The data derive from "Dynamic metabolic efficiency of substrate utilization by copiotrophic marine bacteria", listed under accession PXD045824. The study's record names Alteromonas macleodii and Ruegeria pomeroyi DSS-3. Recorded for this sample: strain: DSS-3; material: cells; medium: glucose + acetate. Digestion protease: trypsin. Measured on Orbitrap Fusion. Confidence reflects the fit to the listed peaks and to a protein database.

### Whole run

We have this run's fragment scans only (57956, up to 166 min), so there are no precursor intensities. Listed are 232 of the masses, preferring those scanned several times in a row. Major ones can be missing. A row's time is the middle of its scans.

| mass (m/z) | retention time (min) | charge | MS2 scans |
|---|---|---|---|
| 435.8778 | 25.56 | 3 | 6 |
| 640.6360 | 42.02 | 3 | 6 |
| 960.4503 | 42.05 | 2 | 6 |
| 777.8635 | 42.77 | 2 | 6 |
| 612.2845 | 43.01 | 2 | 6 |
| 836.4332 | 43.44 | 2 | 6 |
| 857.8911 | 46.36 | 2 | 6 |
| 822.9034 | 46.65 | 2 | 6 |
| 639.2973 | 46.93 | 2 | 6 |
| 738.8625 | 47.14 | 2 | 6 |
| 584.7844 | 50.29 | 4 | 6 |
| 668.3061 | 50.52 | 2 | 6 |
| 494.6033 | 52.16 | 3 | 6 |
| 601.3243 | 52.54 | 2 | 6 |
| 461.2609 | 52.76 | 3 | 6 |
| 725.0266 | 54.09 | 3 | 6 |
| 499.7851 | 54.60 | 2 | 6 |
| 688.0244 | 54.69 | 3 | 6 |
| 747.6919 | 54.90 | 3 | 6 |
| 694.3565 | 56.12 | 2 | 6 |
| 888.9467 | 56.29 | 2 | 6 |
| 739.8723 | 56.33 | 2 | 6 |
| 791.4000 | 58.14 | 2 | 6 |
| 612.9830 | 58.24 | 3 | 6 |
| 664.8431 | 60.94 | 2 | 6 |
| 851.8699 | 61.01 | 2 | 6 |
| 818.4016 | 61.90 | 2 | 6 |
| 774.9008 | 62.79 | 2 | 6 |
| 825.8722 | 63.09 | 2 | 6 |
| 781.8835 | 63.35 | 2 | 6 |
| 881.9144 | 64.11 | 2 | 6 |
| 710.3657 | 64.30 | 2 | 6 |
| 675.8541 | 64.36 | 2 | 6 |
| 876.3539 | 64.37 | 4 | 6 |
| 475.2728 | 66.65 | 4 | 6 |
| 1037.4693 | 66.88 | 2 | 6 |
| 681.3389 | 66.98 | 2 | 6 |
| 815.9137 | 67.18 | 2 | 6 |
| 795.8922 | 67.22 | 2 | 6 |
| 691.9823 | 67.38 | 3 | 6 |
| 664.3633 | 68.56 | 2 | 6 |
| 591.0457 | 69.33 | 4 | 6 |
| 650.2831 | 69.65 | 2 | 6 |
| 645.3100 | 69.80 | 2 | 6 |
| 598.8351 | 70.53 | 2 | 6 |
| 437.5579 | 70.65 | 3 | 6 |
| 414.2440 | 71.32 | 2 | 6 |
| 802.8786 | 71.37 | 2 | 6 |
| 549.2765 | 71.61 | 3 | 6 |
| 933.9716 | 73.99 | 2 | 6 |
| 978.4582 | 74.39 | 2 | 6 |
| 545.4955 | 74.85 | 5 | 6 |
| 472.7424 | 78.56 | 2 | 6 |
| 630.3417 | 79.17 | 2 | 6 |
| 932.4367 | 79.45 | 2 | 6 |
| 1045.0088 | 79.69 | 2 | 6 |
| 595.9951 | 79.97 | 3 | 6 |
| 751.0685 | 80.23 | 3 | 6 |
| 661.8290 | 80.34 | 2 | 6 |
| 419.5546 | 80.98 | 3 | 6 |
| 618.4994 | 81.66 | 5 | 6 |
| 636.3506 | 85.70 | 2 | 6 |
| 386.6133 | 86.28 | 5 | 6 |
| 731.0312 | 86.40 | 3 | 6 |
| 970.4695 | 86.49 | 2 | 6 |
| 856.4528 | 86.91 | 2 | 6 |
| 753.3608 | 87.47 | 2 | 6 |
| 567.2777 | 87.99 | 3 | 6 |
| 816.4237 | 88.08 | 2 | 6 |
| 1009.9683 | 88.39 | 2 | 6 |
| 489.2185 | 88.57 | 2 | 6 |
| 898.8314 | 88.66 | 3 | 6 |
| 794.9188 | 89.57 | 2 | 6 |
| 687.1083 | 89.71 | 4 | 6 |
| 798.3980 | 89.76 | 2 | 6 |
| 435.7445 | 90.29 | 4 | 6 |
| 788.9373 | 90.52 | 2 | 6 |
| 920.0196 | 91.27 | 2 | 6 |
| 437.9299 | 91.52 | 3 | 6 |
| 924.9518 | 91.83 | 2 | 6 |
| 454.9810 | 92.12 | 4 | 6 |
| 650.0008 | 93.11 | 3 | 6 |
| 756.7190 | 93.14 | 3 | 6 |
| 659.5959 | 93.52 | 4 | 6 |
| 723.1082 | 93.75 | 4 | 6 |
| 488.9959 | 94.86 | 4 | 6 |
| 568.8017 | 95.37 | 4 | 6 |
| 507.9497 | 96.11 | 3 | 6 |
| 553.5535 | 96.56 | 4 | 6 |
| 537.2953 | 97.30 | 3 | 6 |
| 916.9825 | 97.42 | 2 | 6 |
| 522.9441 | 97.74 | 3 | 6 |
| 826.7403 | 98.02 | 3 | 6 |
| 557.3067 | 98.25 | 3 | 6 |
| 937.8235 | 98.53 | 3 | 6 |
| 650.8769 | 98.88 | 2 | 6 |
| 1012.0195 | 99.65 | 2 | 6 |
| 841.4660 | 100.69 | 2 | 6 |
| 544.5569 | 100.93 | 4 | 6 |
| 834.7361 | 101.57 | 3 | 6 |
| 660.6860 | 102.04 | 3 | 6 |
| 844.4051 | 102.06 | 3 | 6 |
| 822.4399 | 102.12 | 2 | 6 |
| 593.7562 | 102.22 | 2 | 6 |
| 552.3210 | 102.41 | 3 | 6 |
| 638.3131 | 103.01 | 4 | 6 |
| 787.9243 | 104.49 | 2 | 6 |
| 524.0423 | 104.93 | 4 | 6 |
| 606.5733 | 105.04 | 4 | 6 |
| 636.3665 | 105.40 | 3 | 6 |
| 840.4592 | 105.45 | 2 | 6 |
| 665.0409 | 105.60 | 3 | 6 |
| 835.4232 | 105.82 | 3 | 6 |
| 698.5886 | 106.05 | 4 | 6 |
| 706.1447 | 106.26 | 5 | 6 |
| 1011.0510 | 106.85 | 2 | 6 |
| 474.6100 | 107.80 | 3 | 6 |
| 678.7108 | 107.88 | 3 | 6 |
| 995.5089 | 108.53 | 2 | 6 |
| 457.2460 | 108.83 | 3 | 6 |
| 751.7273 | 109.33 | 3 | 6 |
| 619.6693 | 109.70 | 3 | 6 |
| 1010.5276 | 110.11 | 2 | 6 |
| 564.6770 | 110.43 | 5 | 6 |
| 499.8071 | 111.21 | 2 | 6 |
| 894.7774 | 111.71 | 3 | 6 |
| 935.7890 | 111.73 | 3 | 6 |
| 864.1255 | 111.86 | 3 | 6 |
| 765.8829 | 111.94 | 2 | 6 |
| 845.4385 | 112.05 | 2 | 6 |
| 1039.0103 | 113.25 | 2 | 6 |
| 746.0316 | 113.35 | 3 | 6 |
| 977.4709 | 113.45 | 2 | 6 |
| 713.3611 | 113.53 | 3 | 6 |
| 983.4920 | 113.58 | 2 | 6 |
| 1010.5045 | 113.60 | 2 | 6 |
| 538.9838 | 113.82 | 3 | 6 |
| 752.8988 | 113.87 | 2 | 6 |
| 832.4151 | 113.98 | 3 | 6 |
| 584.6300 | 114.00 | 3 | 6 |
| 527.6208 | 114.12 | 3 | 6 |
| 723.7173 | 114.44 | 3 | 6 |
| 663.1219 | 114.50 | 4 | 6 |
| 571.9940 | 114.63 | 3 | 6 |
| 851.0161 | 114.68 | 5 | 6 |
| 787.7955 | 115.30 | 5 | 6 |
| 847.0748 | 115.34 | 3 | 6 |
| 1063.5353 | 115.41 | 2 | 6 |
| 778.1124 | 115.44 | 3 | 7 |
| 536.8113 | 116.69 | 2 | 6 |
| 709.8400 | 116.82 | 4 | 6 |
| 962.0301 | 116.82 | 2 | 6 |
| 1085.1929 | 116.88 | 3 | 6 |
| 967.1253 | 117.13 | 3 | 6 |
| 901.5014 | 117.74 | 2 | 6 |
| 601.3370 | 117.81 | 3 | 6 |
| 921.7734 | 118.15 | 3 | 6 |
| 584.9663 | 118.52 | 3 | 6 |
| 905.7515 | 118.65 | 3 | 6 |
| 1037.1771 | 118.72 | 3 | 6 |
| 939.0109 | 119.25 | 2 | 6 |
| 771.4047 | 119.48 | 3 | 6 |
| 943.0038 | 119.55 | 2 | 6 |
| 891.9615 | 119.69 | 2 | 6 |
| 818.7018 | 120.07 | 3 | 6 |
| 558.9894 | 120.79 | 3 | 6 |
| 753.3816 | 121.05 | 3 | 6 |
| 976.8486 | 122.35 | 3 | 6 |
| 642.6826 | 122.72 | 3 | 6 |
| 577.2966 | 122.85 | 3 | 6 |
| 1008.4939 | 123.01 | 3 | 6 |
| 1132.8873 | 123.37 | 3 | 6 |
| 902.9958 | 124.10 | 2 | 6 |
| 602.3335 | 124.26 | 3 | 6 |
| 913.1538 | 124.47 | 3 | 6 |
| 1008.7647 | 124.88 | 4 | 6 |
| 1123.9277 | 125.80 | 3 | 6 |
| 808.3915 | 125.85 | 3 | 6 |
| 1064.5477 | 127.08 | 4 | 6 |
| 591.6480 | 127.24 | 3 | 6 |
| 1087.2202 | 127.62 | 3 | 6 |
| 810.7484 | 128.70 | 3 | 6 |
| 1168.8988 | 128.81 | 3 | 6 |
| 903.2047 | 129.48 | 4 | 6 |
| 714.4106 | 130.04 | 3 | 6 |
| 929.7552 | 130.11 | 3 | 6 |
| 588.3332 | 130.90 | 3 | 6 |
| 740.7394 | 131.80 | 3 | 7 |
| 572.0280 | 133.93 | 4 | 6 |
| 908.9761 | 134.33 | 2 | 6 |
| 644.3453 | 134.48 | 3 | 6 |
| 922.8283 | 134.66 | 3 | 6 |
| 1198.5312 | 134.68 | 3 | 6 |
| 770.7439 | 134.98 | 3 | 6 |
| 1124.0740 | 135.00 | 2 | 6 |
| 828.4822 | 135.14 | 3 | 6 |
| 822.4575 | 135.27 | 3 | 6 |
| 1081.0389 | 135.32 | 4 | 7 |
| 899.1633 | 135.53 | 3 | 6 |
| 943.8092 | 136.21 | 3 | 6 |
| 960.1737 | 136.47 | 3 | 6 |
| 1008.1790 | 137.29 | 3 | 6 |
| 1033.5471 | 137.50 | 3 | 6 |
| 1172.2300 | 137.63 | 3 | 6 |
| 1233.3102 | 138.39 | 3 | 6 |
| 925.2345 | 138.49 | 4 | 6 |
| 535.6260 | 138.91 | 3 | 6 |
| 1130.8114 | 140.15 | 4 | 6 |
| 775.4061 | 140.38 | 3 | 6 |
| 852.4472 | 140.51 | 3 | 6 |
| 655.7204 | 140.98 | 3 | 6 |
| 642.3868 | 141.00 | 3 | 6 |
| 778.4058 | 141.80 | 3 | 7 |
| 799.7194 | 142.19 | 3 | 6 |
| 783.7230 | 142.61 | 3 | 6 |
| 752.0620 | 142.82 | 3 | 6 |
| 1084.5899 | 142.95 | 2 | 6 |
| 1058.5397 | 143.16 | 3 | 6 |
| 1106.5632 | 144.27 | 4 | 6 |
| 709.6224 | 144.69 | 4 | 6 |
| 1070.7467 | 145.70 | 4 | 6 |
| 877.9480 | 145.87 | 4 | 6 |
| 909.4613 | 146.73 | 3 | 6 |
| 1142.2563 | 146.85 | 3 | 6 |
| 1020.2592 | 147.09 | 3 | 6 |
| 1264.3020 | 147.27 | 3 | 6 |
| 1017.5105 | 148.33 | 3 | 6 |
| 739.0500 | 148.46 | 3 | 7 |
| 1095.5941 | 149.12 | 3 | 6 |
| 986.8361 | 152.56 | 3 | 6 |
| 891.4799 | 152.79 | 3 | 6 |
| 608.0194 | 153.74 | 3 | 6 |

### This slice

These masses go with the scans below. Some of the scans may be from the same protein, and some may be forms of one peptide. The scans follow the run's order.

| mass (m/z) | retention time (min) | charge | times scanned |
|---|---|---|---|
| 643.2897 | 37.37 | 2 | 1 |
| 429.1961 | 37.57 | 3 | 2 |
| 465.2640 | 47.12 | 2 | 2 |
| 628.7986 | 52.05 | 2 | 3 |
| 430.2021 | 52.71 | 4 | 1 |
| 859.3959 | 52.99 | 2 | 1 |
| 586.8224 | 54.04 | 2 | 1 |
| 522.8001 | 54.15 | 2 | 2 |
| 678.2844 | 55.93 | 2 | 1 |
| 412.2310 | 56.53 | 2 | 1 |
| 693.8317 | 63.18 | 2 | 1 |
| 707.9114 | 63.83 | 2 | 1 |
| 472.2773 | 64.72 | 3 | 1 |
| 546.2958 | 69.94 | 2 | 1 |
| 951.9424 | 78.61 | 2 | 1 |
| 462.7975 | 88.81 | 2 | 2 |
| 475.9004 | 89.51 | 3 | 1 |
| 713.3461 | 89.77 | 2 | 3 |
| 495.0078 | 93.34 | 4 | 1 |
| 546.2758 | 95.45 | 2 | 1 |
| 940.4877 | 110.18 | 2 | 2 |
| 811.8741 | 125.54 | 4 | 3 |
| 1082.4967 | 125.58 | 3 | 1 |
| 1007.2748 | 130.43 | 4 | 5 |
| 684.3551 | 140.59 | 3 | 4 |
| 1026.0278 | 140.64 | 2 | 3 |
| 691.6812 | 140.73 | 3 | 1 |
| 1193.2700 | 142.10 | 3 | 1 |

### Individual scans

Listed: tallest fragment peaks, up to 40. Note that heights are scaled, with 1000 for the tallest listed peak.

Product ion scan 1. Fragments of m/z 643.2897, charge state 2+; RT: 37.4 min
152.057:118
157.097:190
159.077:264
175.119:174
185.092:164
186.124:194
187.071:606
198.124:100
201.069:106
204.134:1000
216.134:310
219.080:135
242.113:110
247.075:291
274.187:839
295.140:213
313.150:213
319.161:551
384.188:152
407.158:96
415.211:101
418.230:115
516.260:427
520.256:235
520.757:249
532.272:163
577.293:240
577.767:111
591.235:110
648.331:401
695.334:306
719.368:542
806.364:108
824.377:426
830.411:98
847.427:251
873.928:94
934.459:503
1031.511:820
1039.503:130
Sequence: MDSKEYNVDGK
Confidence in the match: 0.99
From: inorganic diphosphatase (ppaC, Q5LNQ6)
Marked peaks: 204.134 is y2, 319.161 is y3, 418.230 is y4, 532.272 is y5, 695.334 is y6, 824.377 is y7, 1039.503 is y9, 520.256 is y9(2+), 577.767 is y10(2+), 247.075 is b2, 186.124 is y2-18, 806.364 is y7-18, 934.459 is y8-18, 219.080 is a2, 407.158 is internal-EYN, 520.757 is y9(2+) M+1

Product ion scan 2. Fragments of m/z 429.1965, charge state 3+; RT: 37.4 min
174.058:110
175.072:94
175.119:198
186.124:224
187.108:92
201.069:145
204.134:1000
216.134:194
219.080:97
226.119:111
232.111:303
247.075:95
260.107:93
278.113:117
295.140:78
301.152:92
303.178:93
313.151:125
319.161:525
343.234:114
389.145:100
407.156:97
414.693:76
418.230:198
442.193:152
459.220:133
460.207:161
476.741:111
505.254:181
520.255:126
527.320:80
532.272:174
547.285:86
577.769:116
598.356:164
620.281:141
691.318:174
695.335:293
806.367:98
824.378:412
The same neutral mass as scan 1, in a different charge state and at about the same time. Shared peaks include scan 1's y2, y3, y4, y5, y6, y7, y9(2+) and y10(2+).
Sequence: MDSKEYNVDGK
Confidence in the match: 0.99
From: inorganic diphosphatase (ppaC, Q5LNQ6)
Marked peaks: 204.134 is y2, 319.161 is y3, 418.230 is y4, 532.272 is y5, 695.335 is y6, 824.378 is y7, 476.741 is y8(2+), 520.255 is y9(2+), 577.769 is y10(2+), 247.075 is b2, 186.124 is y2-18, 187.108 is y2-17, 301.152 is y3-18, 806.367 is y7-18, 219.080 is a2, 216.134 is internal-SK, 278.113 is internal-YN, 389.145 is internal-EYN-18, 407.156 is internal-EYN, 460.207 is internal-DSKE

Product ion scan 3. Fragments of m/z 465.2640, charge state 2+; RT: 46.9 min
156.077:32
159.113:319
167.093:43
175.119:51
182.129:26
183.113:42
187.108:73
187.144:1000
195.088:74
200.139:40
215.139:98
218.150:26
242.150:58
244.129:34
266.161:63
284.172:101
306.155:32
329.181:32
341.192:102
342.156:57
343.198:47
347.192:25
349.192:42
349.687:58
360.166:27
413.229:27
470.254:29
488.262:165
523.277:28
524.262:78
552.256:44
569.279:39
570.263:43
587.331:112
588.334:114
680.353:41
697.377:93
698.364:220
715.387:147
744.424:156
Sequence: TIQVFGHK
Confidence in the match: 0.99
From: inorganic diphosphatase (ppaC, Q5LNQ6)
Marked peaks: 284.172 is y2, 341.192 is y3, 488.262 is y4, 587.331 is y5, 715.387 is y6, 215.139 is b2, 343.198 is b3, 266.161 is y2-18, 470.254 is y4-18, 698.364 is y6-17, 349.687 is y6-17(2+), 187.144 is a2, 167.093 is internal-GH-28, 195.088 is internal-GH, 242.150 is internal-IQ, 342.156 is internal-FGH
Probably co-isolated: SVGVLQEAK (2+, m/z 465.77): 187.108 is b2, 218.150 is y2, 244.129 is b3, 347.192 is y3, 588.334 is y5, 744.424 is y7

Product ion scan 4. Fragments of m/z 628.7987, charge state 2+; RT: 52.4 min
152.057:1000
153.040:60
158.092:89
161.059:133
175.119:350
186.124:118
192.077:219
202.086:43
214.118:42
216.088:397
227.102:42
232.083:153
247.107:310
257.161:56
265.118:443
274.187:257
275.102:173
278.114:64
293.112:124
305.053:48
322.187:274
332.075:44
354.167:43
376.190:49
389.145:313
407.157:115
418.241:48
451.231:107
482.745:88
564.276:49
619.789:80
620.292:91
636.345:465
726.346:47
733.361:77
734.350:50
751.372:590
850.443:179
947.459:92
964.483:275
Sequence: EYNVDGKEFR
Confidence in the match: 0.99
From: inorganic diphosphatase (ppaC, Q5LNQ6)
Marked peaks: 175.119 is y1, 322.187 is y2, 451.231 is y3, 636.345 is y5, 751.372 is y6, 376.190 is y6(2+), 850.443 is y7, 964.483 is y8, 482.745 is y8(2+), 564.276 is y9(2+), 293.112 is b2, 407.157 is b3, 158.092 is y1-17, 733.361 is y6-18, 734.350 is y6-17, 947.459 is y8-17, 275.102 is b2-18, 389.145 is b3-18, 265.118 is a2, 619.789 is prec-18(2+), 186.124 is internal-GK, 214.118 is internal-NV, 278.114 is internal-YN, 620.292 is prec-18(2+) M+1

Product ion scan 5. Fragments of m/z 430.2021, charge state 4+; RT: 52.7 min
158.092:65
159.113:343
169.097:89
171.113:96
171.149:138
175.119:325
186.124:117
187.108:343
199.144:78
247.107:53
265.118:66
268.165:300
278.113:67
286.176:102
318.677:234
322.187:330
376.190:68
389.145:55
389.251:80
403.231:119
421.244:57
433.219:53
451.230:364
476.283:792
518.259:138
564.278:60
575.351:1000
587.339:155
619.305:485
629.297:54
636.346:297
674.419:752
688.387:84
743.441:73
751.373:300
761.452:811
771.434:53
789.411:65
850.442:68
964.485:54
Compared with scan 2, this peptide measures about 432.21 Da heavier. Moved by the same mass: that scan's y2 to 636.346 (y5 here), y3 to 751.373 (y6 here), y4 to 850.442 (y7 here), y5 to 964.485 (y8 here).
Sequence: MDSKEYNVDGKEFR
Confidence in the match: 0.99
From: inorganic diphosphatase (ppaC, Q5LNQ6)
Marked peaks: 175.119 is y1, 322.187 is y2, 451.230 is y3, 636.346 is y5, 318.677 is y5(2+), 751.373 is y6, 376.190 is y6(2+), 850.442 is y7, 964.485 is y8, 564.278 is y9(2+), 158.092 is y1-17, 433.219 is y3-18
Probably co-isolated: VSVVSTIR (2+, m/z 430.76): 187.108 is b2, 286.176 is b3, 389.251 is y3, 476.283 is y4, 575.351 is y5, 674.419 is y6, 761.452 is y7

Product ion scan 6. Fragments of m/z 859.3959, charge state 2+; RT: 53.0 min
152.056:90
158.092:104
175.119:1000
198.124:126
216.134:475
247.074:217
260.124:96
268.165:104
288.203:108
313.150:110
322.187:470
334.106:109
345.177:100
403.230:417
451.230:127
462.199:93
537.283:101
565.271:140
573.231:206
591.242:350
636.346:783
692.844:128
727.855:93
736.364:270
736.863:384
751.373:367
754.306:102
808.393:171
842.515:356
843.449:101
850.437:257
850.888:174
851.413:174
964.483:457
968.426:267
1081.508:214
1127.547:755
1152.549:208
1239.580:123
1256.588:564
Same neutral mass as scan 5, at another charge and at about the same time. The peaks in common include that scan's y1, y2, y3, y5, y6, y7 and y8.
Sequence: MDSKEYNVDGKEFR
Confidence in the match: 0.99
From: inorganic diphosphatase (ppaC, Q5LNQ6)
Marked peaks: 175.119 is y1, 322.187 is y2, 451.230 is y3, 636.346 is y5, 751.373 is y6, 850.437 is y7, 964.483 is y8, 1127.547 is y9, 1256.588 is y10, 692.844 is y11(2+), 736.364 is y12(2+), 247.074 is b2, 334.106 is b3, 462.199 is b4, 591.242 is b5, 754.306 is b6, 158.092 is y1-17, 727.855 is y12-17(2+), 573.231 is b5-18, 850.888 is prec-17(2+), 198.124 is internal-SK-18, 216.134 is internal-SK, 345.177 is internal-SKE, 736.863 is y12(2+) M+1
Probably co-isolated: IADAGHAIC[+57.0215]PYSNATR (2+, m/z 858.91): 565.271 is b6, 808.393 is y7, 968.426 is y8, 1081.508 is y9, 1152.549 is y10

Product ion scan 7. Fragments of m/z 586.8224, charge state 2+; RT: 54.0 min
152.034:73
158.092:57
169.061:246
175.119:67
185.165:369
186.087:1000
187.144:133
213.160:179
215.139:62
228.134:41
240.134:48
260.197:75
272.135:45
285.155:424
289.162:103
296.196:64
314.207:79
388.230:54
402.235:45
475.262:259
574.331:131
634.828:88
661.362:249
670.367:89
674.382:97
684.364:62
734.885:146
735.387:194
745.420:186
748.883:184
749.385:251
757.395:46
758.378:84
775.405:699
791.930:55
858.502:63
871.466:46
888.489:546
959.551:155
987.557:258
Sequence: GQVINSVSVGGR
Confidence in the match: 0.99
From: Methanethiol oxidase (mtoX, Q5LKW0)
Marked peaks: 175.119 is y1, 289.162 is y3, 388.230 is y4, 475.262 is y5, 574.331 is y6, 661.362 is y7, 775.405 is y8, 888.489 is y9, 987.557 is y10, 186.087 is b2, 285.155 is b3, 272.135 is y3-17, 757.395 is y8-18, 758.378 is y8-17, 871.466 is y9-17, 169.061 is b2-17, 158.092 is a2, 228.134 is internal-QV
Probably co-isolated: LVTLAGNKLDK (2+, m/z 586.36): 213.160 is b2, 314.207 is b3, 674.382 is y6, 745.420 is y7, 858.502 is y8, 959.551 is y9

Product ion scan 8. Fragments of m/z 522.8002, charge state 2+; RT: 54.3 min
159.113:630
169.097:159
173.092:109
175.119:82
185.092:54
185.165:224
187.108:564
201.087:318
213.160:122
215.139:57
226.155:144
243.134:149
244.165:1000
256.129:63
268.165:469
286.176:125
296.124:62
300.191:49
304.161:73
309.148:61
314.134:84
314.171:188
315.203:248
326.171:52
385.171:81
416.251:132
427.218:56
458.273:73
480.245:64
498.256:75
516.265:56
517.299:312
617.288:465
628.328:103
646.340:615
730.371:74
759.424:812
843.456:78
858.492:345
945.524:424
Sequence: VSVLETTAPK
Confidence in the match: 0.99
From: inorganic diphosphatase (ppaC, Q5LNQ6)
Marked peaks: 244.165 is y2, 315.203 is y3, 416.251 is y4, 517.299 is y5, 646.340 is y6, 759.424 is y7, 858.492 is y8, 945.524 is y9, 187.108 is b2, 286.176 is b3, 226.155 is y2-18, 628.328 is y6-18, 169.097 is b2-18, 268.165 is b3-18, 159.113 is a2, 173.092 is internal-TA, 185.165 is internal-VL-28, 213.160 is internal-VL, 215.139 is internal-LE-28, 243.134 is internal-LE, 300.191 is internal-SVL

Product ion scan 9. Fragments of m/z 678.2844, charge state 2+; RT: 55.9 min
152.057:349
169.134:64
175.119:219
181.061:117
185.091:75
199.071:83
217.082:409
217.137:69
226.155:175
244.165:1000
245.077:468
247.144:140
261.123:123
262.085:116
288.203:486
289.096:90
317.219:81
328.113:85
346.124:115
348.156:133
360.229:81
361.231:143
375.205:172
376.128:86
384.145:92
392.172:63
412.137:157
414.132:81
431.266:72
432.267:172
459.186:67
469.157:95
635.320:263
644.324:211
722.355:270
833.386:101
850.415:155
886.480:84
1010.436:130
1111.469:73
Sequence: DETC[+57.0215]QSPYMPK
Confidence in the match: 0.99
From: Methanethiol oxidase (mtoX, Q5LKW0)
Marked peaks: 244.165 is y2, 375.205 is y3, 635.320 is y5, 722.355 is y6, 850.415 is y7, 1010.436 is y8, 245.077 is b2, 346.124 is b3, 226.155 is y2-18, 833.386 is y7-17, 328.113 is b3-18, 217.082 is a2, 185.091 is internal-SP, 261.123 is internal-PY, 262.085 is internal-TC[+57.0215], 289.096 is internal-C[+57.0215]Q, 348.156 is internal-SPY, 376.128 is internal-C[+57.0215]QS

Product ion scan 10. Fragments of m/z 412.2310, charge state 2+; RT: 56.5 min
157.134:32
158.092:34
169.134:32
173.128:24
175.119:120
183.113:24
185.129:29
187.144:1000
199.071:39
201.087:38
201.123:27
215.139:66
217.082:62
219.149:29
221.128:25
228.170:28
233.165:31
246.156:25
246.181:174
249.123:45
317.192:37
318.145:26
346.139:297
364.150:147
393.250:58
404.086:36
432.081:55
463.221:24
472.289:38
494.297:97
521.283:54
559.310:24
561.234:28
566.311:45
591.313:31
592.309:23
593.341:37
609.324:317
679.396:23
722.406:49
Sequence: TIDTFVK
Confidence in the match: 0.99
From: Methanethiol oxidase (mtoX, Q5LKW0)
Marked peaks: 246.181 is y2, 393.250 is y3, 494.297 is y4, 609.324 is y5, 722.406 is y6, 215.139 is b2, 228.170 is y2-18, 591.313 is y5-18, 187.144 is a2, 199.071 is internal-DT-18, 217.082 is internal-DT, 221.128 is internal-TF-28, 249.123 is internal-TF, 346.139 is internal-DTF-18, 364.150 is internal-DTF, 463.221 is internal-DTFV

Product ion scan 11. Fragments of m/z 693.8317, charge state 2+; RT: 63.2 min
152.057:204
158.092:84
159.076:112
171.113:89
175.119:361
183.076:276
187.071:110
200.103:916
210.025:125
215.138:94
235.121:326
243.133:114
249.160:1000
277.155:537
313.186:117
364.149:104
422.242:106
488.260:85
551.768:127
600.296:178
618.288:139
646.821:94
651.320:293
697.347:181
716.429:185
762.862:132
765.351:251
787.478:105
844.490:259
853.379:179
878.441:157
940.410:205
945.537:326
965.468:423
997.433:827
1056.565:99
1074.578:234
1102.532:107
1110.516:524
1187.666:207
Sequence: LYLGSSDYNQAR
Confidence in the match: 0.90
From: NUDIX domain protein (SPO3279, Q5LND2)
Marked peaks: 175.119 is y1, 488.260 is y4, 651.320 is y5, 853.379 is y7, 940.410 is y8, 997.433 is y9, 1110.516 is y10, 277.155 is b2, 158.092 is y1-17, 249.160 is a2, 171.113 is internal-LG
Probably co-isolated: AQIETGAGTGQILK (2+, m/z 693.88): 200.103 is b2, 313.186 is b3, 600.296 is b6, 716.429 is y7, 844.490 is y9, 945.537 is y10, 1074.578 is y11, 1187.666 is y12

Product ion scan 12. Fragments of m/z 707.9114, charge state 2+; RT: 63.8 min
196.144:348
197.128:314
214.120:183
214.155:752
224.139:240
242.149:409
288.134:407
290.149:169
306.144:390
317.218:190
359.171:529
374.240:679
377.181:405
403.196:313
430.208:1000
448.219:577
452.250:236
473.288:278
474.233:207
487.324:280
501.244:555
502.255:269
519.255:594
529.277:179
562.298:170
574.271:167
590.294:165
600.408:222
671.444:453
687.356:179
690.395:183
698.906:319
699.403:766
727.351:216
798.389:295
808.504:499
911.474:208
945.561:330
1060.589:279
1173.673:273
Sequence: QIIDHHALIGGLK
Confidence in the match: 0.99
From: inorganic diphosphatase (ppaC, Q5LNQ6)
Marked peaks: 317.218 is y3, 374.240 is y4, 487.324 is y5, 600.408 is y6, 671.444 is y7, 808.504 is y8, 945.561 is y9, 473.288 is y9(2+), 1060.589 is y10, 1173.673 is y11, 242.149 is b2, 224.139 is b2-18, 452.250 is b4-18, 590.294 is b5-17, 727.351 is b6-17, 798.389 is b7-17, 911.474 is b8-17, 214.155 is a2, 698.906 is prec-18(2+), 699.403 is prec-17(2+)

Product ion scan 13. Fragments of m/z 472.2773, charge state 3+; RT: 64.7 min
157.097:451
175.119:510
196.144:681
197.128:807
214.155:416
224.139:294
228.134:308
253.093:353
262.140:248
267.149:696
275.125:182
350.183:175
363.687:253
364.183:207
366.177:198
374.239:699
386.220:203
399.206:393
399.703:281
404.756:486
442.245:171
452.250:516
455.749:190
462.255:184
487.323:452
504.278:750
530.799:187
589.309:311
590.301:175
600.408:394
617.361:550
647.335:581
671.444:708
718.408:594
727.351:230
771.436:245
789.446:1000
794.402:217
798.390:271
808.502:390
The same neutral mass as scan 12, in a different charge state. Shared peaks include that scan's y4, y5, y6, y7 and y8.
Sequence: QIIDHHALIGGLK
Confidence in the match: 0.99
From: inorganic diphosphatase (ppaC, Q5LNQ6)
Marked peaks: 374.239 is y4, 487.323 is y5, 600.408 is y6, 671.444 is y7, 808.502 is y8, 404.756 is y8(2+), 530.799 is y10(2+), 224.139 is b2-18, 452.250 is b4-18, 589.309 is b5-18, 727.351 is b6-17, 363.687 is b6-18(2+), 364.183 is b6-17(2+), 798.390 is b7-17, 399.206 is b7-18(2+), 455.749 is b8-18(2+), 214.155 is a2, 228.134 is internal-IGG, 253.093 is internal-DH, 275.125 is internal-HH, 366.177 is internal-IDH

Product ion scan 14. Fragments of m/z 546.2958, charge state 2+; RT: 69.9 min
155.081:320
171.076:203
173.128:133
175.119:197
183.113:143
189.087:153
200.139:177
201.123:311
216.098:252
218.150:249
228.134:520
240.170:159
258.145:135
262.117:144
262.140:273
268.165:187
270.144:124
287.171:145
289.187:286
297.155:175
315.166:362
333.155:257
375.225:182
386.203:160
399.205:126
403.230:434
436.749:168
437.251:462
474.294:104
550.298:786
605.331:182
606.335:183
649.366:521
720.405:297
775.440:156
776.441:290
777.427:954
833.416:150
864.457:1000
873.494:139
Sequence: GGLSGAVFNAAK
Confidence in the match: 0.99
From: 1-deoxy-D-xylulose 5-phosphate reductoisomerase (dxr, Q5LSU9)
Marked peaks: 218.150 is y2, 289.187 is y3, 403.230 is y4, 550.298 is y5, 649.366 is y6, 720.405 is y7, 777.427 is y8, 864.457 is y9, 228.134 is b3, 315.166 is b4, 201.123 is y2-17, 386.203 is y4-17, 297.155 is b4-18, 200.139 is a3, 287.171 is a4, 216.098 is internal-SGA, 258.145 is internal-GLS, 262.117 is internal-FN, 333.155 is internal-FNA
Probably co-isolated: ESPGIMVIDK (2+, m/z 544.79): 262.140 is y2, 375.225 is y3, 474.294 is y4, 605.331 is y5, 775.440 is y7

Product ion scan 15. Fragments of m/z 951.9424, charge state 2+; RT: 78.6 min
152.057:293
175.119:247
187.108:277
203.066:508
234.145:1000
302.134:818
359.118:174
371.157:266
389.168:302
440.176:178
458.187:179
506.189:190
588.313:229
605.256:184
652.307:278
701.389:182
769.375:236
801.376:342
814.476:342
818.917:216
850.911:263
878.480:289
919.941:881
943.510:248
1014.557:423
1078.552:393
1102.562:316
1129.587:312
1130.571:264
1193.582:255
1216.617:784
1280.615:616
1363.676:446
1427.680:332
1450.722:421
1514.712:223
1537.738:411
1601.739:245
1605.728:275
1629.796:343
Sequence: SDVSSFSDAELLRM[+15.9949]DSK
Confidence in the match: 0.99
From: inorganic diphosphatase (ppaC, Q5LNQ6)
Marked peaks: 234.145 is y2, 652.307 is y5, 878.480 is y7, 1078.552 is y9, 1193.582 is y10, 1280.615 is y11, 1427.680 is y12, 1514.712 is y13, 1601.739 is y14, 801.376 is y14(2+), 850.911 is y15(2+), 203.066 is b2, 302.134 is b3, 389.168 is b4, 588.313 is y5-64, 701.389 is y6-64, 814.476 is y7-64, 1014.557 is y9-64, 1129.587 is y10-64, 1216.617 is y11-64, 1363.676 is y12-64, 1450.722 is y13-64, 1537.738 is y14-64, 769.375 is y14-64(2+), 818.917 is y15-64(2+), 371.157 is b4-18, 458.187 is b5-18, 605.256 is b6-18, 1605.728 is b15-64, 919.941 is prec-64(2+), 187.108 is internal-VS

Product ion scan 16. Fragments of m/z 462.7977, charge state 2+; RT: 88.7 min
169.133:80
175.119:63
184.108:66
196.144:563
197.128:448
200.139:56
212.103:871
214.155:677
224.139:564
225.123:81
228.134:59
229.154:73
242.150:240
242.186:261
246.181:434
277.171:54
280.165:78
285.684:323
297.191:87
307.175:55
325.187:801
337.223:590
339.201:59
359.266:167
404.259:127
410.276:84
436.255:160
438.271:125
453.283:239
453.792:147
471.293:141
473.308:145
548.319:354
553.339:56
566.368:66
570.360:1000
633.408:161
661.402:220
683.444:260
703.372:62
Sequence: QIIPNLKV
Confidence in the match: 0.99
From: inorganic diphosphatase (ppaC, Q5LNQ6)
Marked peaks: 246.181 is y2, 359.266 is y3, 473.308 is y4, 570.360 is y5, 285.684 is y5(2+), 683.444 is y6, 242.150 is b2, 404.259 is b7(2+), 229.154 is y2-17, 553.339 is y5-17, 277.171 is y5-17(2+), 224.139 is b2-18, 225.123 is b2-17, 337.223 is b3-18, 548.319 is b5-18, 661.402 is b6-18, 214.155 is a2, 453.792 is prec-18(2+), 184.108 is internal-PN-28, 200.139 is internal-NL-28, 212.103 is internal-PN, 228.134 is internal-NL, 242.186 is internal-LK, 325.187 is internal-IPN, 438.271 is internal-IIPN, 453.283 is internal-PNLK

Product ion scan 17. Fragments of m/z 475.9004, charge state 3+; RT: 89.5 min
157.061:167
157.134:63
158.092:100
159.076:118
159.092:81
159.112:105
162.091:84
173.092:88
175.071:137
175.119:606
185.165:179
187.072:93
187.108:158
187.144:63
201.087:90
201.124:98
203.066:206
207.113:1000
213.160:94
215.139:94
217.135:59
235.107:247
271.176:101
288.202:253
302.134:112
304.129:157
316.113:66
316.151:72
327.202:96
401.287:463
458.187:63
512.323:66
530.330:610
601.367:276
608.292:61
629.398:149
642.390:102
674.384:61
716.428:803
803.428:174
Against scan 15, the neutral mass is about 477.19 Da lighter. Recurring here: that scan's b2 and b3. Moved by the same mass: scan 15's y5 to 175.119 (y1 here), y7 to 401.287 (y3 here), y9 to 601.367 (y5 here), y11 to 803.428 (y7 here).
Sequence: SDVSSFSDAELLR
Confidence in the match: 0.99
From: inorganic diphosphatase (ppaC, Q5LNQ6)
Marked peaks: 175.119 is y1, 288.202 is y2, 401.287 is y3, 530.330 is y4, 601.367 is y5, 803.428 is y7, 203.066 is b2, 302.134 is b3, 158.092 is y1-17, 271.176 is y2-17, 512.323 is y4-18, 458.187 is b5-18, 175.071 is a2, 159.076 is internal-DA-28, 159.112 is internal-VS-28, 173.092 is internal-AE-28, 187.072 is internal-DA, 187.108 is internal-VS, 201.087 is internal-AE, 207.113 is internal-SF-28, 235.107 is internal-SF, 316.113 is internal-DAE

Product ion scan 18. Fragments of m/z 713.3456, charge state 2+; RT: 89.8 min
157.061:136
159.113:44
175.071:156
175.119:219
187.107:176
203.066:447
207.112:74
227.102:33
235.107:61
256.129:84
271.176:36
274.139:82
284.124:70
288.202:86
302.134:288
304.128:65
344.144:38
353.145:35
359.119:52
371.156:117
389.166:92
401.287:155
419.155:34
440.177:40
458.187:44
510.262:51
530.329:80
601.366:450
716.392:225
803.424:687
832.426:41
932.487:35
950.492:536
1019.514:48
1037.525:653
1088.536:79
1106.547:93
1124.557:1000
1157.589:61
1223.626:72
The same neutral mass as scan 17, in a different charge state and at about the same time. Shared peaks include scan 17's b2, b3, y1, y2, y3, y4, y5 and y7.
Sequence: SDVSSFSDAELLR
Confidence in the match: 0.99
From: inorganic diphosphatase (ppaC, Q5LNQ6)
Marked peaks: 175.119 is y1, 288.202 is y2, 401.287 is y3, 530.329 is y4, 601.366 is y5, 716.392 is y6, 803.424 is y7, 950.492 is y8, 1037.525 is y9, 1124.557 is y10, 1223.626 is y11, 203.066 is b2, 302.134 is b3, 389.166 is b4, 271.176 is y2-17, 932.487 is y8-18, 1019.514 is y9-18, 510.262 is y9-18(2+), 1106.547 is y10-18, 284.124 is b3-18, 371.156 is b4-18, 458.187 is b5-18, 175.071 is a2, 274.139 is a3, 159.113 is internal-VS-28, 187.107 is internal-VS, 207.112 is internal-SF-28, 235.107 is internal-SF

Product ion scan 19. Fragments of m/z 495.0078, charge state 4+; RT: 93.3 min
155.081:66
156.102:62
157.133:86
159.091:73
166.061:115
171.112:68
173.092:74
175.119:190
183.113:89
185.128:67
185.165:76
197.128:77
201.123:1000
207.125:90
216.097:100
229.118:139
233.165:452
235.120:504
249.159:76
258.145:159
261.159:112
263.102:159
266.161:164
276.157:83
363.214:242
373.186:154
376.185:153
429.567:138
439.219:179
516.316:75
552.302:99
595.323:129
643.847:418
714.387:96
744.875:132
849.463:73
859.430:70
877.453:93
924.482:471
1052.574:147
Sequence: LFDISDPHKPFQIYEK
Confidence in the match: 0.99
From: Methanethiol oxidase (mtoX, Q5LKW0)
Marked peaks: 276.157 is y2, 439.219 is y3, 552.302 is y4, 924.482 is y7, 1052.574 is y8, 595.323 is y9(2+), 643.847 is y10(2+), 429.567 is y10(3+), 744.875 is y12(2+), 261.159 is b2, 376.185 is b3, 258.145 is y2-18, 233.165 is a2, 363.214 is internal-PHK, 373.186 is internal-PFQ

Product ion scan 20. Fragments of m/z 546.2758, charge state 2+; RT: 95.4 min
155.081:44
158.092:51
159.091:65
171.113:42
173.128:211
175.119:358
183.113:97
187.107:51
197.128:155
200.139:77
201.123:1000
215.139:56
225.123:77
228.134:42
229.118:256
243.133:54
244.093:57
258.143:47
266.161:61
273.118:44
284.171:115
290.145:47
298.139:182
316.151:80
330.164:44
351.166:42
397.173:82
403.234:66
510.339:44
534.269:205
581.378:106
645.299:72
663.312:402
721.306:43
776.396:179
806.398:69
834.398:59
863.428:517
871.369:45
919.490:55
Sequence: DLSIEMLDR
Confidence in the match: 0.99
From: Oligopeptide ABC transporter, ATP-binding protein (SPO0703, Q5LVJ8)
Marked peaks: 175.119 is y1, 290.145 is y2, 403.234 is y3, 534.269 is y4, 663.312 is y5, 776.396 is y6, 863.428 is y7, 229.118 is b2, 316.151 is b3, 158.092 is y1-17, 273.118 is y2-17, 645.299 is y5-18, 298.139 is b3-18, 201.123 is a2, 215.139 is internal-IE-28, 225.123 is internal-IE-18, 243.133 is internal-IE, 330.164 is internal-SIE

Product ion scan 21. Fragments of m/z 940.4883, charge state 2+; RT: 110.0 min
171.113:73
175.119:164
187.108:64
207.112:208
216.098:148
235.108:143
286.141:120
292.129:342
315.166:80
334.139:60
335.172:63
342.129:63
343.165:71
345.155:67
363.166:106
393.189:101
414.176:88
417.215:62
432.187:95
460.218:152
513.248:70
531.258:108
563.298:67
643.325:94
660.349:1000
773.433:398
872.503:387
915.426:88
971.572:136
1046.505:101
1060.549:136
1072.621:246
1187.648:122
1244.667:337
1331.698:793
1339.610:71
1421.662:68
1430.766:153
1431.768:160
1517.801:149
Sequence: SFGASVSGDTVVLPGIMSR
Confidence in the match: 0.90
From: inorganic diphosphatase (ppaC, Q5LNQ6)
Marked peaks: 175.119 is y1, 393.189 is y3, 563.298 is y5, 660.349 is y6, 773.433 is y7, 872.503 is y8, 971.572 is y9, 1072.621 is y10, 1187.648 is y11, 1244.667 is y12, 1331.698 is y13, 1430.766 is y14, 1517.801 is y15, 235.108 is b2, 292.129 is b3, 363.166 is b4, 643.325 is y6-17, 345.155 is b4-18, 432.187 is b5-18, 531.258 is b6-18, 207.112 is a2, 335.172 is a4, 171.113 is internal-GI, 187.108 is internal-SV, 216.098 is internal-GAS, 315.166 is internal-GASV, 1431.768 is y14 M+1

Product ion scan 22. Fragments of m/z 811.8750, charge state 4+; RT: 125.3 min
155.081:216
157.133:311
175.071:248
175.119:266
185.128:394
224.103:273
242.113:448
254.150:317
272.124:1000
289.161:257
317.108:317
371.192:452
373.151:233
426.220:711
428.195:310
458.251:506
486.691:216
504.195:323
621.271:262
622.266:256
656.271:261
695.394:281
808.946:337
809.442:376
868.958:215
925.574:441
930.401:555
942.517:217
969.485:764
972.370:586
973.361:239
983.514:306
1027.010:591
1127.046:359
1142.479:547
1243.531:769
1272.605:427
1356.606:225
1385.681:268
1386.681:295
Sequence: DSGGVVGPHTFFALPGSMMITGLSNDDDHGGR
Confidence in the match: 0.90
From: Methanethiol oxidase (mtoX, Q5LKW0)
Marked peaks: 175.119 is y1, 289.161 is y3, 426.220 is y4, 656.271 is y6, 972.370 is y9, 486.691 is y9(2+), 1142.479 is y11, 1243.531 is y12, 622.266 is y12(2+), 1356.606 is y13, 930.401 is y18(2+), 317.108 is b4, 1272.605 is b13, 1385.681 is b14, 175.071 is a2, 224.103 is internal-PGS-18, 242.113 is internal-PGS, 254.150 is internal-VGP, 373.151 is internal-PGSM, 504.195 is internal-PGSMM, 1386.681 is b14 M+1

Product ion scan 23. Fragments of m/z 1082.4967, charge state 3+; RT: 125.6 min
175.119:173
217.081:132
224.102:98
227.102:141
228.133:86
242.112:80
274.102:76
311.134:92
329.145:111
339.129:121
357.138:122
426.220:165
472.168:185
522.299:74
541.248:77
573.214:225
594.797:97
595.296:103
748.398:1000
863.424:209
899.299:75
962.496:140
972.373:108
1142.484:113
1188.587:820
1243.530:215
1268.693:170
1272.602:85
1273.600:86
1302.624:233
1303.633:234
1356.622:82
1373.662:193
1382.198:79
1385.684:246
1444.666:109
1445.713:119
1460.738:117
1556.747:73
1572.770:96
Sequence: DSGGVVGPHTFFALPGSMMITGLSNDDDHGGR with an M+1 precursor
Confidence in the match: 0.90
From: Methanethiol oxidase (mtoX, Q5LKW0)
Marked peaks: 175.119 is y1, 426.220 is y4, 541.248 is y5, 972.373 is y9, 1142.484 is y11, 1243.530 is y12, 1356.622 is y13, 1272.602 is b13, 1385.684 is b14, 1273.600 is b13 M+1

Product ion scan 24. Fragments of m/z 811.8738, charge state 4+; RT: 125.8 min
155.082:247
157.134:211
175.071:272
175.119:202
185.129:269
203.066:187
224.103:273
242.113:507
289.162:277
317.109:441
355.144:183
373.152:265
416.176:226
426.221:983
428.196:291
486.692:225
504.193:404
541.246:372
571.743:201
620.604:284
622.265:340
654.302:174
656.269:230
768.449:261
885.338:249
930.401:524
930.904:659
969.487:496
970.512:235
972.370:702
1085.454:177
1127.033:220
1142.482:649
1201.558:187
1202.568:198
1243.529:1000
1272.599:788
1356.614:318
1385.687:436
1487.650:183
Same precursor as scan 22. The peaks in common include that scan's y6, y9, y9(2+), y11, y12, y12(2+), y13 and y18(2+).
Sequence: DSGGVVGPHTFFALPGSMMITGLSNDDDHGGR
Confidence in the match: 0.99
From: Methanethiol oxidase (mtoX, Q5LKW0)
Marked peaks: 175.119 is y1, 289.162 is y3, 426.221 is y4, 541.246 is y5, 656.269 is y6, 885.338 is y8, 972.370 is y9, 486.692 is y9(2+), 1085.454 is y10, 1142.482 is y11, 571.743 is y11(2+), 1243.529 is y12, 622.265 is y12(2+), 1356.614 is y13, 1487.650 is y14, 930.401 is y18(2+), 620.604 is y18(3+), 203.066 is b2, 317.109 is b4, 416.176 is b5, 1201.558 is b12, 1272.599 is b13, 1385.687 is b14, 175.071 is a2, 155.082 is internal-GP, 157.134 is internal-AL-28, 185.129 is internal-AL, 224.103 is internal-PGS-18, 242.113 is internal-PGS, 373.152 is internal-PGSM, 504.193 is internal-PGSMM, 930.904 is y18(2+) M+1, 1202.568 is b12 M+1

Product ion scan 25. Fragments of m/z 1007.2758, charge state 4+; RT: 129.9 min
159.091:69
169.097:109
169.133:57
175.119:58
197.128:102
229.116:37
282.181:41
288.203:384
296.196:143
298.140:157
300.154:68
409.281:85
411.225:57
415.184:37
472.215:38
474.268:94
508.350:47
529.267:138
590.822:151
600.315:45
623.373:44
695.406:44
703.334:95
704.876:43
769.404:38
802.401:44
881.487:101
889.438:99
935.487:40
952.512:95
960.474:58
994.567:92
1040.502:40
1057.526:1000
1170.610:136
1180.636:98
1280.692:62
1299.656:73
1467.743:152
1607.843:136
Sequence: WGLDKPAIIADVEAGAPVVIVDTNNPAELPASVNDADIR
Confidence in the match: 0.99
From: inorganic diphosphatase (ppaC, Q5LNQ6)
Marked peaks: 175.119 is y1, 288.203 is y2, 474.268 is y4, 703.334 is y6, 802.401 is y7, 889.438 is y8, 960.474 is y9, 1057.526 is y10, 529.267 is y10(2+), 1170.610 is y11, 1299.656 is y12, 1467.743 is y14, 472.215 is b4, 600.315 is b5, 881.487 is b8, 994.567 is b9, 1180.636 is b11, 590.822 is b11(2+), 704.876 is b13(2+), 1607.843 is b16, 1040.502 is y10-17, 169.097 is internal-PA, 169.133 is internal-PV-28, 197.128 is internal-PV, 229.116 is internal-LD, 282.181 is internal-PAI, 296.196 is internal-PVV, 298.140 is internal-PAE, 300.154 is internal-IAD, 409.281 is internal-PVVI, 411.225 is internal-PAEL, 415.184 is internal-ADVE, 508.350 is internal-PVVIV, 623.373 is internal-PVVIVD, 159.091 is imm. W

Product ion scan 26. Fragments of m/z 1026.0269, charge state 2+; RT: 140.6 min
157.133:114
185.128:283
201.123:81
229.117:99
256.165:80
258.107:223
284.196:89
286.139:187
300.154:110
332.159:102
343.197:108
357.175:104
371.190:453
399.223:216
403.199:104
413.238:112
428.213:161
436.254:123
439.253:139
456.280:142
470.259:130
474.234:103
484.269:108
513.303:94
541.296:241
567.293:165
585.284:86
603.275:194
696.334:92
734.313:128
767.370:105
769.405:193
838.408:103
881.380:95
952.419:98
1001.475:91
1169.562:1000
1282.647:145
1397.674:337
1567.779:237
Sequence: LAADLGIDIPAYAAEMFAAK
Confidence in the match: 0.99
From: inorganic diphosphatase (ppaC, Q5LNQ6)
Marked peaks: 436.254 is y4, 567.293 is y5, 696.334 is y6, 767.370 is y7, 838.408 is y8, 1001.475 is y9, 1169.562 is y11, 585.284 is y11(2+), 1282.647 is y12, 1397.674 is y13, 1567.779 is y15, 185.128 is b2, 256.165 is b3, 371.190 is b4, 541.296 is b6, 769.405 is b8, 201.123 is y2-17, 157.133 is a2, 343.197 is a4, 513.303 is a6, 229.117 is internal-DL, 258.107 is internal-AAD, 284.196 is internal-LGI, 286.139 is internal-DLG, 300.154 is internal-ADL, 332.159 is internal-PAY, 357.175 is internal-ADLG, 399.223 is internal-DLGI, 403.199 is internal-PAYA, 439.253 is internal-IDIP, 474.234 is internal-PAYAA, 603.275 is internal-PAYAAE

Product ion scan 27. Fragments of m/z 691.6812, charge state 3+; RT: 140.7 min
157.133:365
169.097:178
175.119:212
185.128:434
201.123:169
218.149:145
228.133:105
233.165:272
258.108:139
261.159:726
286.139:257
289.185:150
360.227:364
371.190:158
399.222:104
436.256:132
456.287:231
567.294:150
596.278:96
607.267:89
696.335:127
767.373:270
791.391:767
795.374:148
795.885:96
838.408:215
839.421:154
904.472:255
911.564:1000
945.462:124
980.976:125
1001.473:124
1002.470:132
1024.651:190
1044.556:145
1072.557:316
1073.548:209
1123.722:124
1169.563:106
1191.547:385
Relative to scan 26, the neutral mass is about 21.98 Da heavier. Recurring here: that scan's b4, y4, y5, y6, y7, y8, y9 and y11. Moved by the same mass: scan 26's b8 to 791.391.
Sequence: LAADLGIDIPAYAAEMFAAK with a sodium ion in place of a proton (+21.982 Da) (unlocalised)
Confidence in the match: 0.90
From: inorganic diphosphatase (ppaC, Q5LNQ6)
Marked peaks: 218.149 is y2, 289.185 is y3, 436.256 is y4, 567.294 is y5, 696.335 is y6, 767.373 is y7, 838.408 is y8, 1001.473 is y9, 1169.563 is y11, 795.374 is y15(2+), 185.128 is b2, 371.190 is b4, 791.391 is b8, 904.472 is b9, 1072.557 is b11, 201.123 is y2-17, 157.133 is a2, 169.097 is internal-PA, 258.108 is internal-AAD, 286.139 is internal-DLG, 399.222 is internal-DLGI, 1002.470 is y9 M+1

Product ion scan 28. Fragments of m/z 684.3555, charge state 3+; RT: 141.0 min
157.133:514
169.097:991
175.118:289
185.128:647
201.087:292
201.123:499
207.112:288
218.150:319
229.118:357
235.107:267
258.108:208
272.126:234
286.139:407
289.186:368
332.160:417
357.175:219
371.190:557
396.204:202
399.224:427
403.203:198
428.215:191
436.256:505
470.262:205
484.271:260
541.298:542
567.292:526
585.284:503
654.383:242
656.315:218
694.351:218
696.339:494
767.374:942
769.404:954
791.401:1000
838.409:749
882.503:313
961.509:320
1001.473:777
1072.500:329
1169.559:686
Same neutral mass as scan 26, in a different charge state and at about the same time. Shared peaks include scan 26's y4, y5, y6, y7, y8, y9, y11 and y11(2+).
Sequence: LAADLGIDIPAYAAEMFAAK
Confidence in the match: 0.99
From: inorganic diphosphatase (ppaC, Q5LNQ6)
Marked peaks: 218.150 is y2, 289.186 is y3, 436.256 is y4, 567.292 is y5, 696.339 is y6, 767.374 is y7, 838.409 is y8, 1001.473 is y9, 1072.500 is y10, 1169.559 is y11, 585.284 is y11(2+), 185.128 is b2, 371.190 is b4, 484.271 is b5, 541.298 is b6, 654.383 is b7, 769.404 is b8, 882.503 is b9, 201.123 is y2-17, 157.133 is a2, 169.097 is internal-PA, 201.087 is internal-AE, 207.112 is internal-AY-28, 229.118 is internal-DL, 235.107 is internal-AY, 258.108 is internal-AAD, 286.139 is internal-DLG, 332.160 is internal-PAY, 357.175 is internal-ADLG, 399.224 is internal-DLGI

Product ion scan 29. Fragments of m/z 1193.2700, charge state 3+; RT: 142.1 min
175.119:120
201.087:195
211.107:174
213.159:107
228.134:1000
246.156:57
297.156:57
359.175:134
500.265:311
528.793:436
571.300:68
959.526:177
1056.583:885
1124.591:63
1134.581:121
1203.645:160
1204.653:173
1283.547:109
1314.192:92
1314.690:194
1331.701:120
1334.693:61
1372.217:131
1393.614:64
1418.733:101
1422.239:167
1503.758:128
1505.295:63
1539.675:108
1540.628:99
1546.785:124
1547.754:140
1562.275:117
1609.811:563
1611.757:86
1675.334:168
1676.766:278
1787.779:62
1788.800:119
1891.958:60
Sequence: unassigned
Part of the spectrum fits: VQMPDYTDQAELARVEAQLSQFPPLVFAGEAR (3+, m/z 1192.93): 175.119 is y1, 228.134 is b2, 246.156 is y2, 359.175 is b3, 959.526 is y9, 1056.583 is y10, 1203.645 is y11, 1418.733 is y13

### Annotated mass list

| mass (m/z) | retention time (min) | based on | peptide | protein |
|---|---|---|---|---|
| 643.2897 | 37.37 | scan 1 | MDSKEYNVDGK | ppaC |
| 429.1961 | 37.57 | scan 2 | MDSKEYNVDGK | ppaC |
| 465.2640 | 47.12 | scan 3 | TIQVFGHK | ppaC |
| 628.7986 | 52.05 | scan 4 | EYNVDGKEFR | ppaC |
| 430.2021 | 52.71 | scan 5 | MDSKEYNVDGKEFR | ppaC |
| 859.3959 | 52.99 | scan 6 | MDSKEYNVDGKEFR | ppaC |
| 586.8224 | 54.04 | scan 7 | GQVINSVSVGGR | mtoX |
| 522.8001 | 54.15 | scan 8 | VSVLETTAPK | ppaC |
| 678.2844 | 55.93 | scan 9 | DETC[+57.0215]QSPYMPK | mtoX |
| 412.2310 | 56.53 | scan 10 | TIDTFVK | mtoX |
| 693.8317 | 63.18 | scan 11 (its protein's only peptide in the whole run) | LYLGSSDYNQAR | NUDIX domain protein (Q5LND2) (rests on one peptide) |
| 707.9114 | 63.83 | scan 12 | QIIDHHALIGGLK | ppaC |
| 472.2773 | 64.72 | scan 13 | QIIDHHALIGGLK | ppaC |
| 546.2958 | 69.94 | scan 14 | GGLSGAVFNAAK | dxr |
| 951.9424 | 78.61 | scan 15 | SDVSSFSDAELLRM[+15.9949]DSK | ppaC |
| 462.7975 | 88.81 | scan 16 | QIIPNLKV | ppaC |
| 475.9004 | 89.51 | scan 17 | SDVSSFSDAELLR | ppaC |
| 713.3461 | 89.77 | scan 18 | SDVSSFSDAELLR | ppaC |
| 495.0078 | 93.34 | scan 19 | LFDISDPHKPFQIYEK | mtoX |
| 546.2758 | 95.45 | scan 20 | DLSIEMLDR | Oligopeptide ABC transporter, ATP-binding protein (Q5LVJ8) |
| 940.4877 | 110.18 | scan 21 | SFGASVSGDTVVLPGIMSR | ppaC |
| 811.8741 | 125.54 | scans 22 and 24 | DSGGVVGPHTFFALPGSMMITGLSNDDDHGGR | mtoX |
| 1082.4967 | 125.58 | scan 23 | DSGGVVGPHTFFALPGSMMITGLSNDDDHGGR with an M+1 precursor | mtoX |
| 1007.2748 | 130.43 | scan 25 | WGLDKPAIIADVEAGAPVVIVDTNNPAELPASVNDADIR | ppaC |
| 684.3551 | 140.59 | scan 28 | LAADLGIDIPAYAAEMFAAK | ppaC |
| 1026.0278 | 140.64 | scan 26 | LAADLGIDIPAYAAEMFAAK | ppaC |
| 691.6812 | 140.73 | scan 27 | LAADLGIDIPAYAAEMFAAK with a sodium ion in place of a proton (+21.982 Da); the site is not settled | ppaC |
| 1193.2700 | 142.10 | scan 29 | unknown | - |

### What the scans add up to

- Scans 1, 2, 3, 4, 5, 6, 8, 12, 13, 15, 16, 17, 18, 21, 25, 26, 27 and 28: 12 peptides of inorganic diphosphatase (ppaC, Q5LNQ6). These scans cover residues 2-9, 53-104, 169-225, 278-296 and 299-306 of its 306 residues.
- Scans 7, 9, 10, 19, 22, 23 and 24: 5 peptides of Methanethiol oxidase (mtoX, Q5LKW0). These scans cover residues 25-35, 73-84, 126-164 and 343-358 of its 436 residues.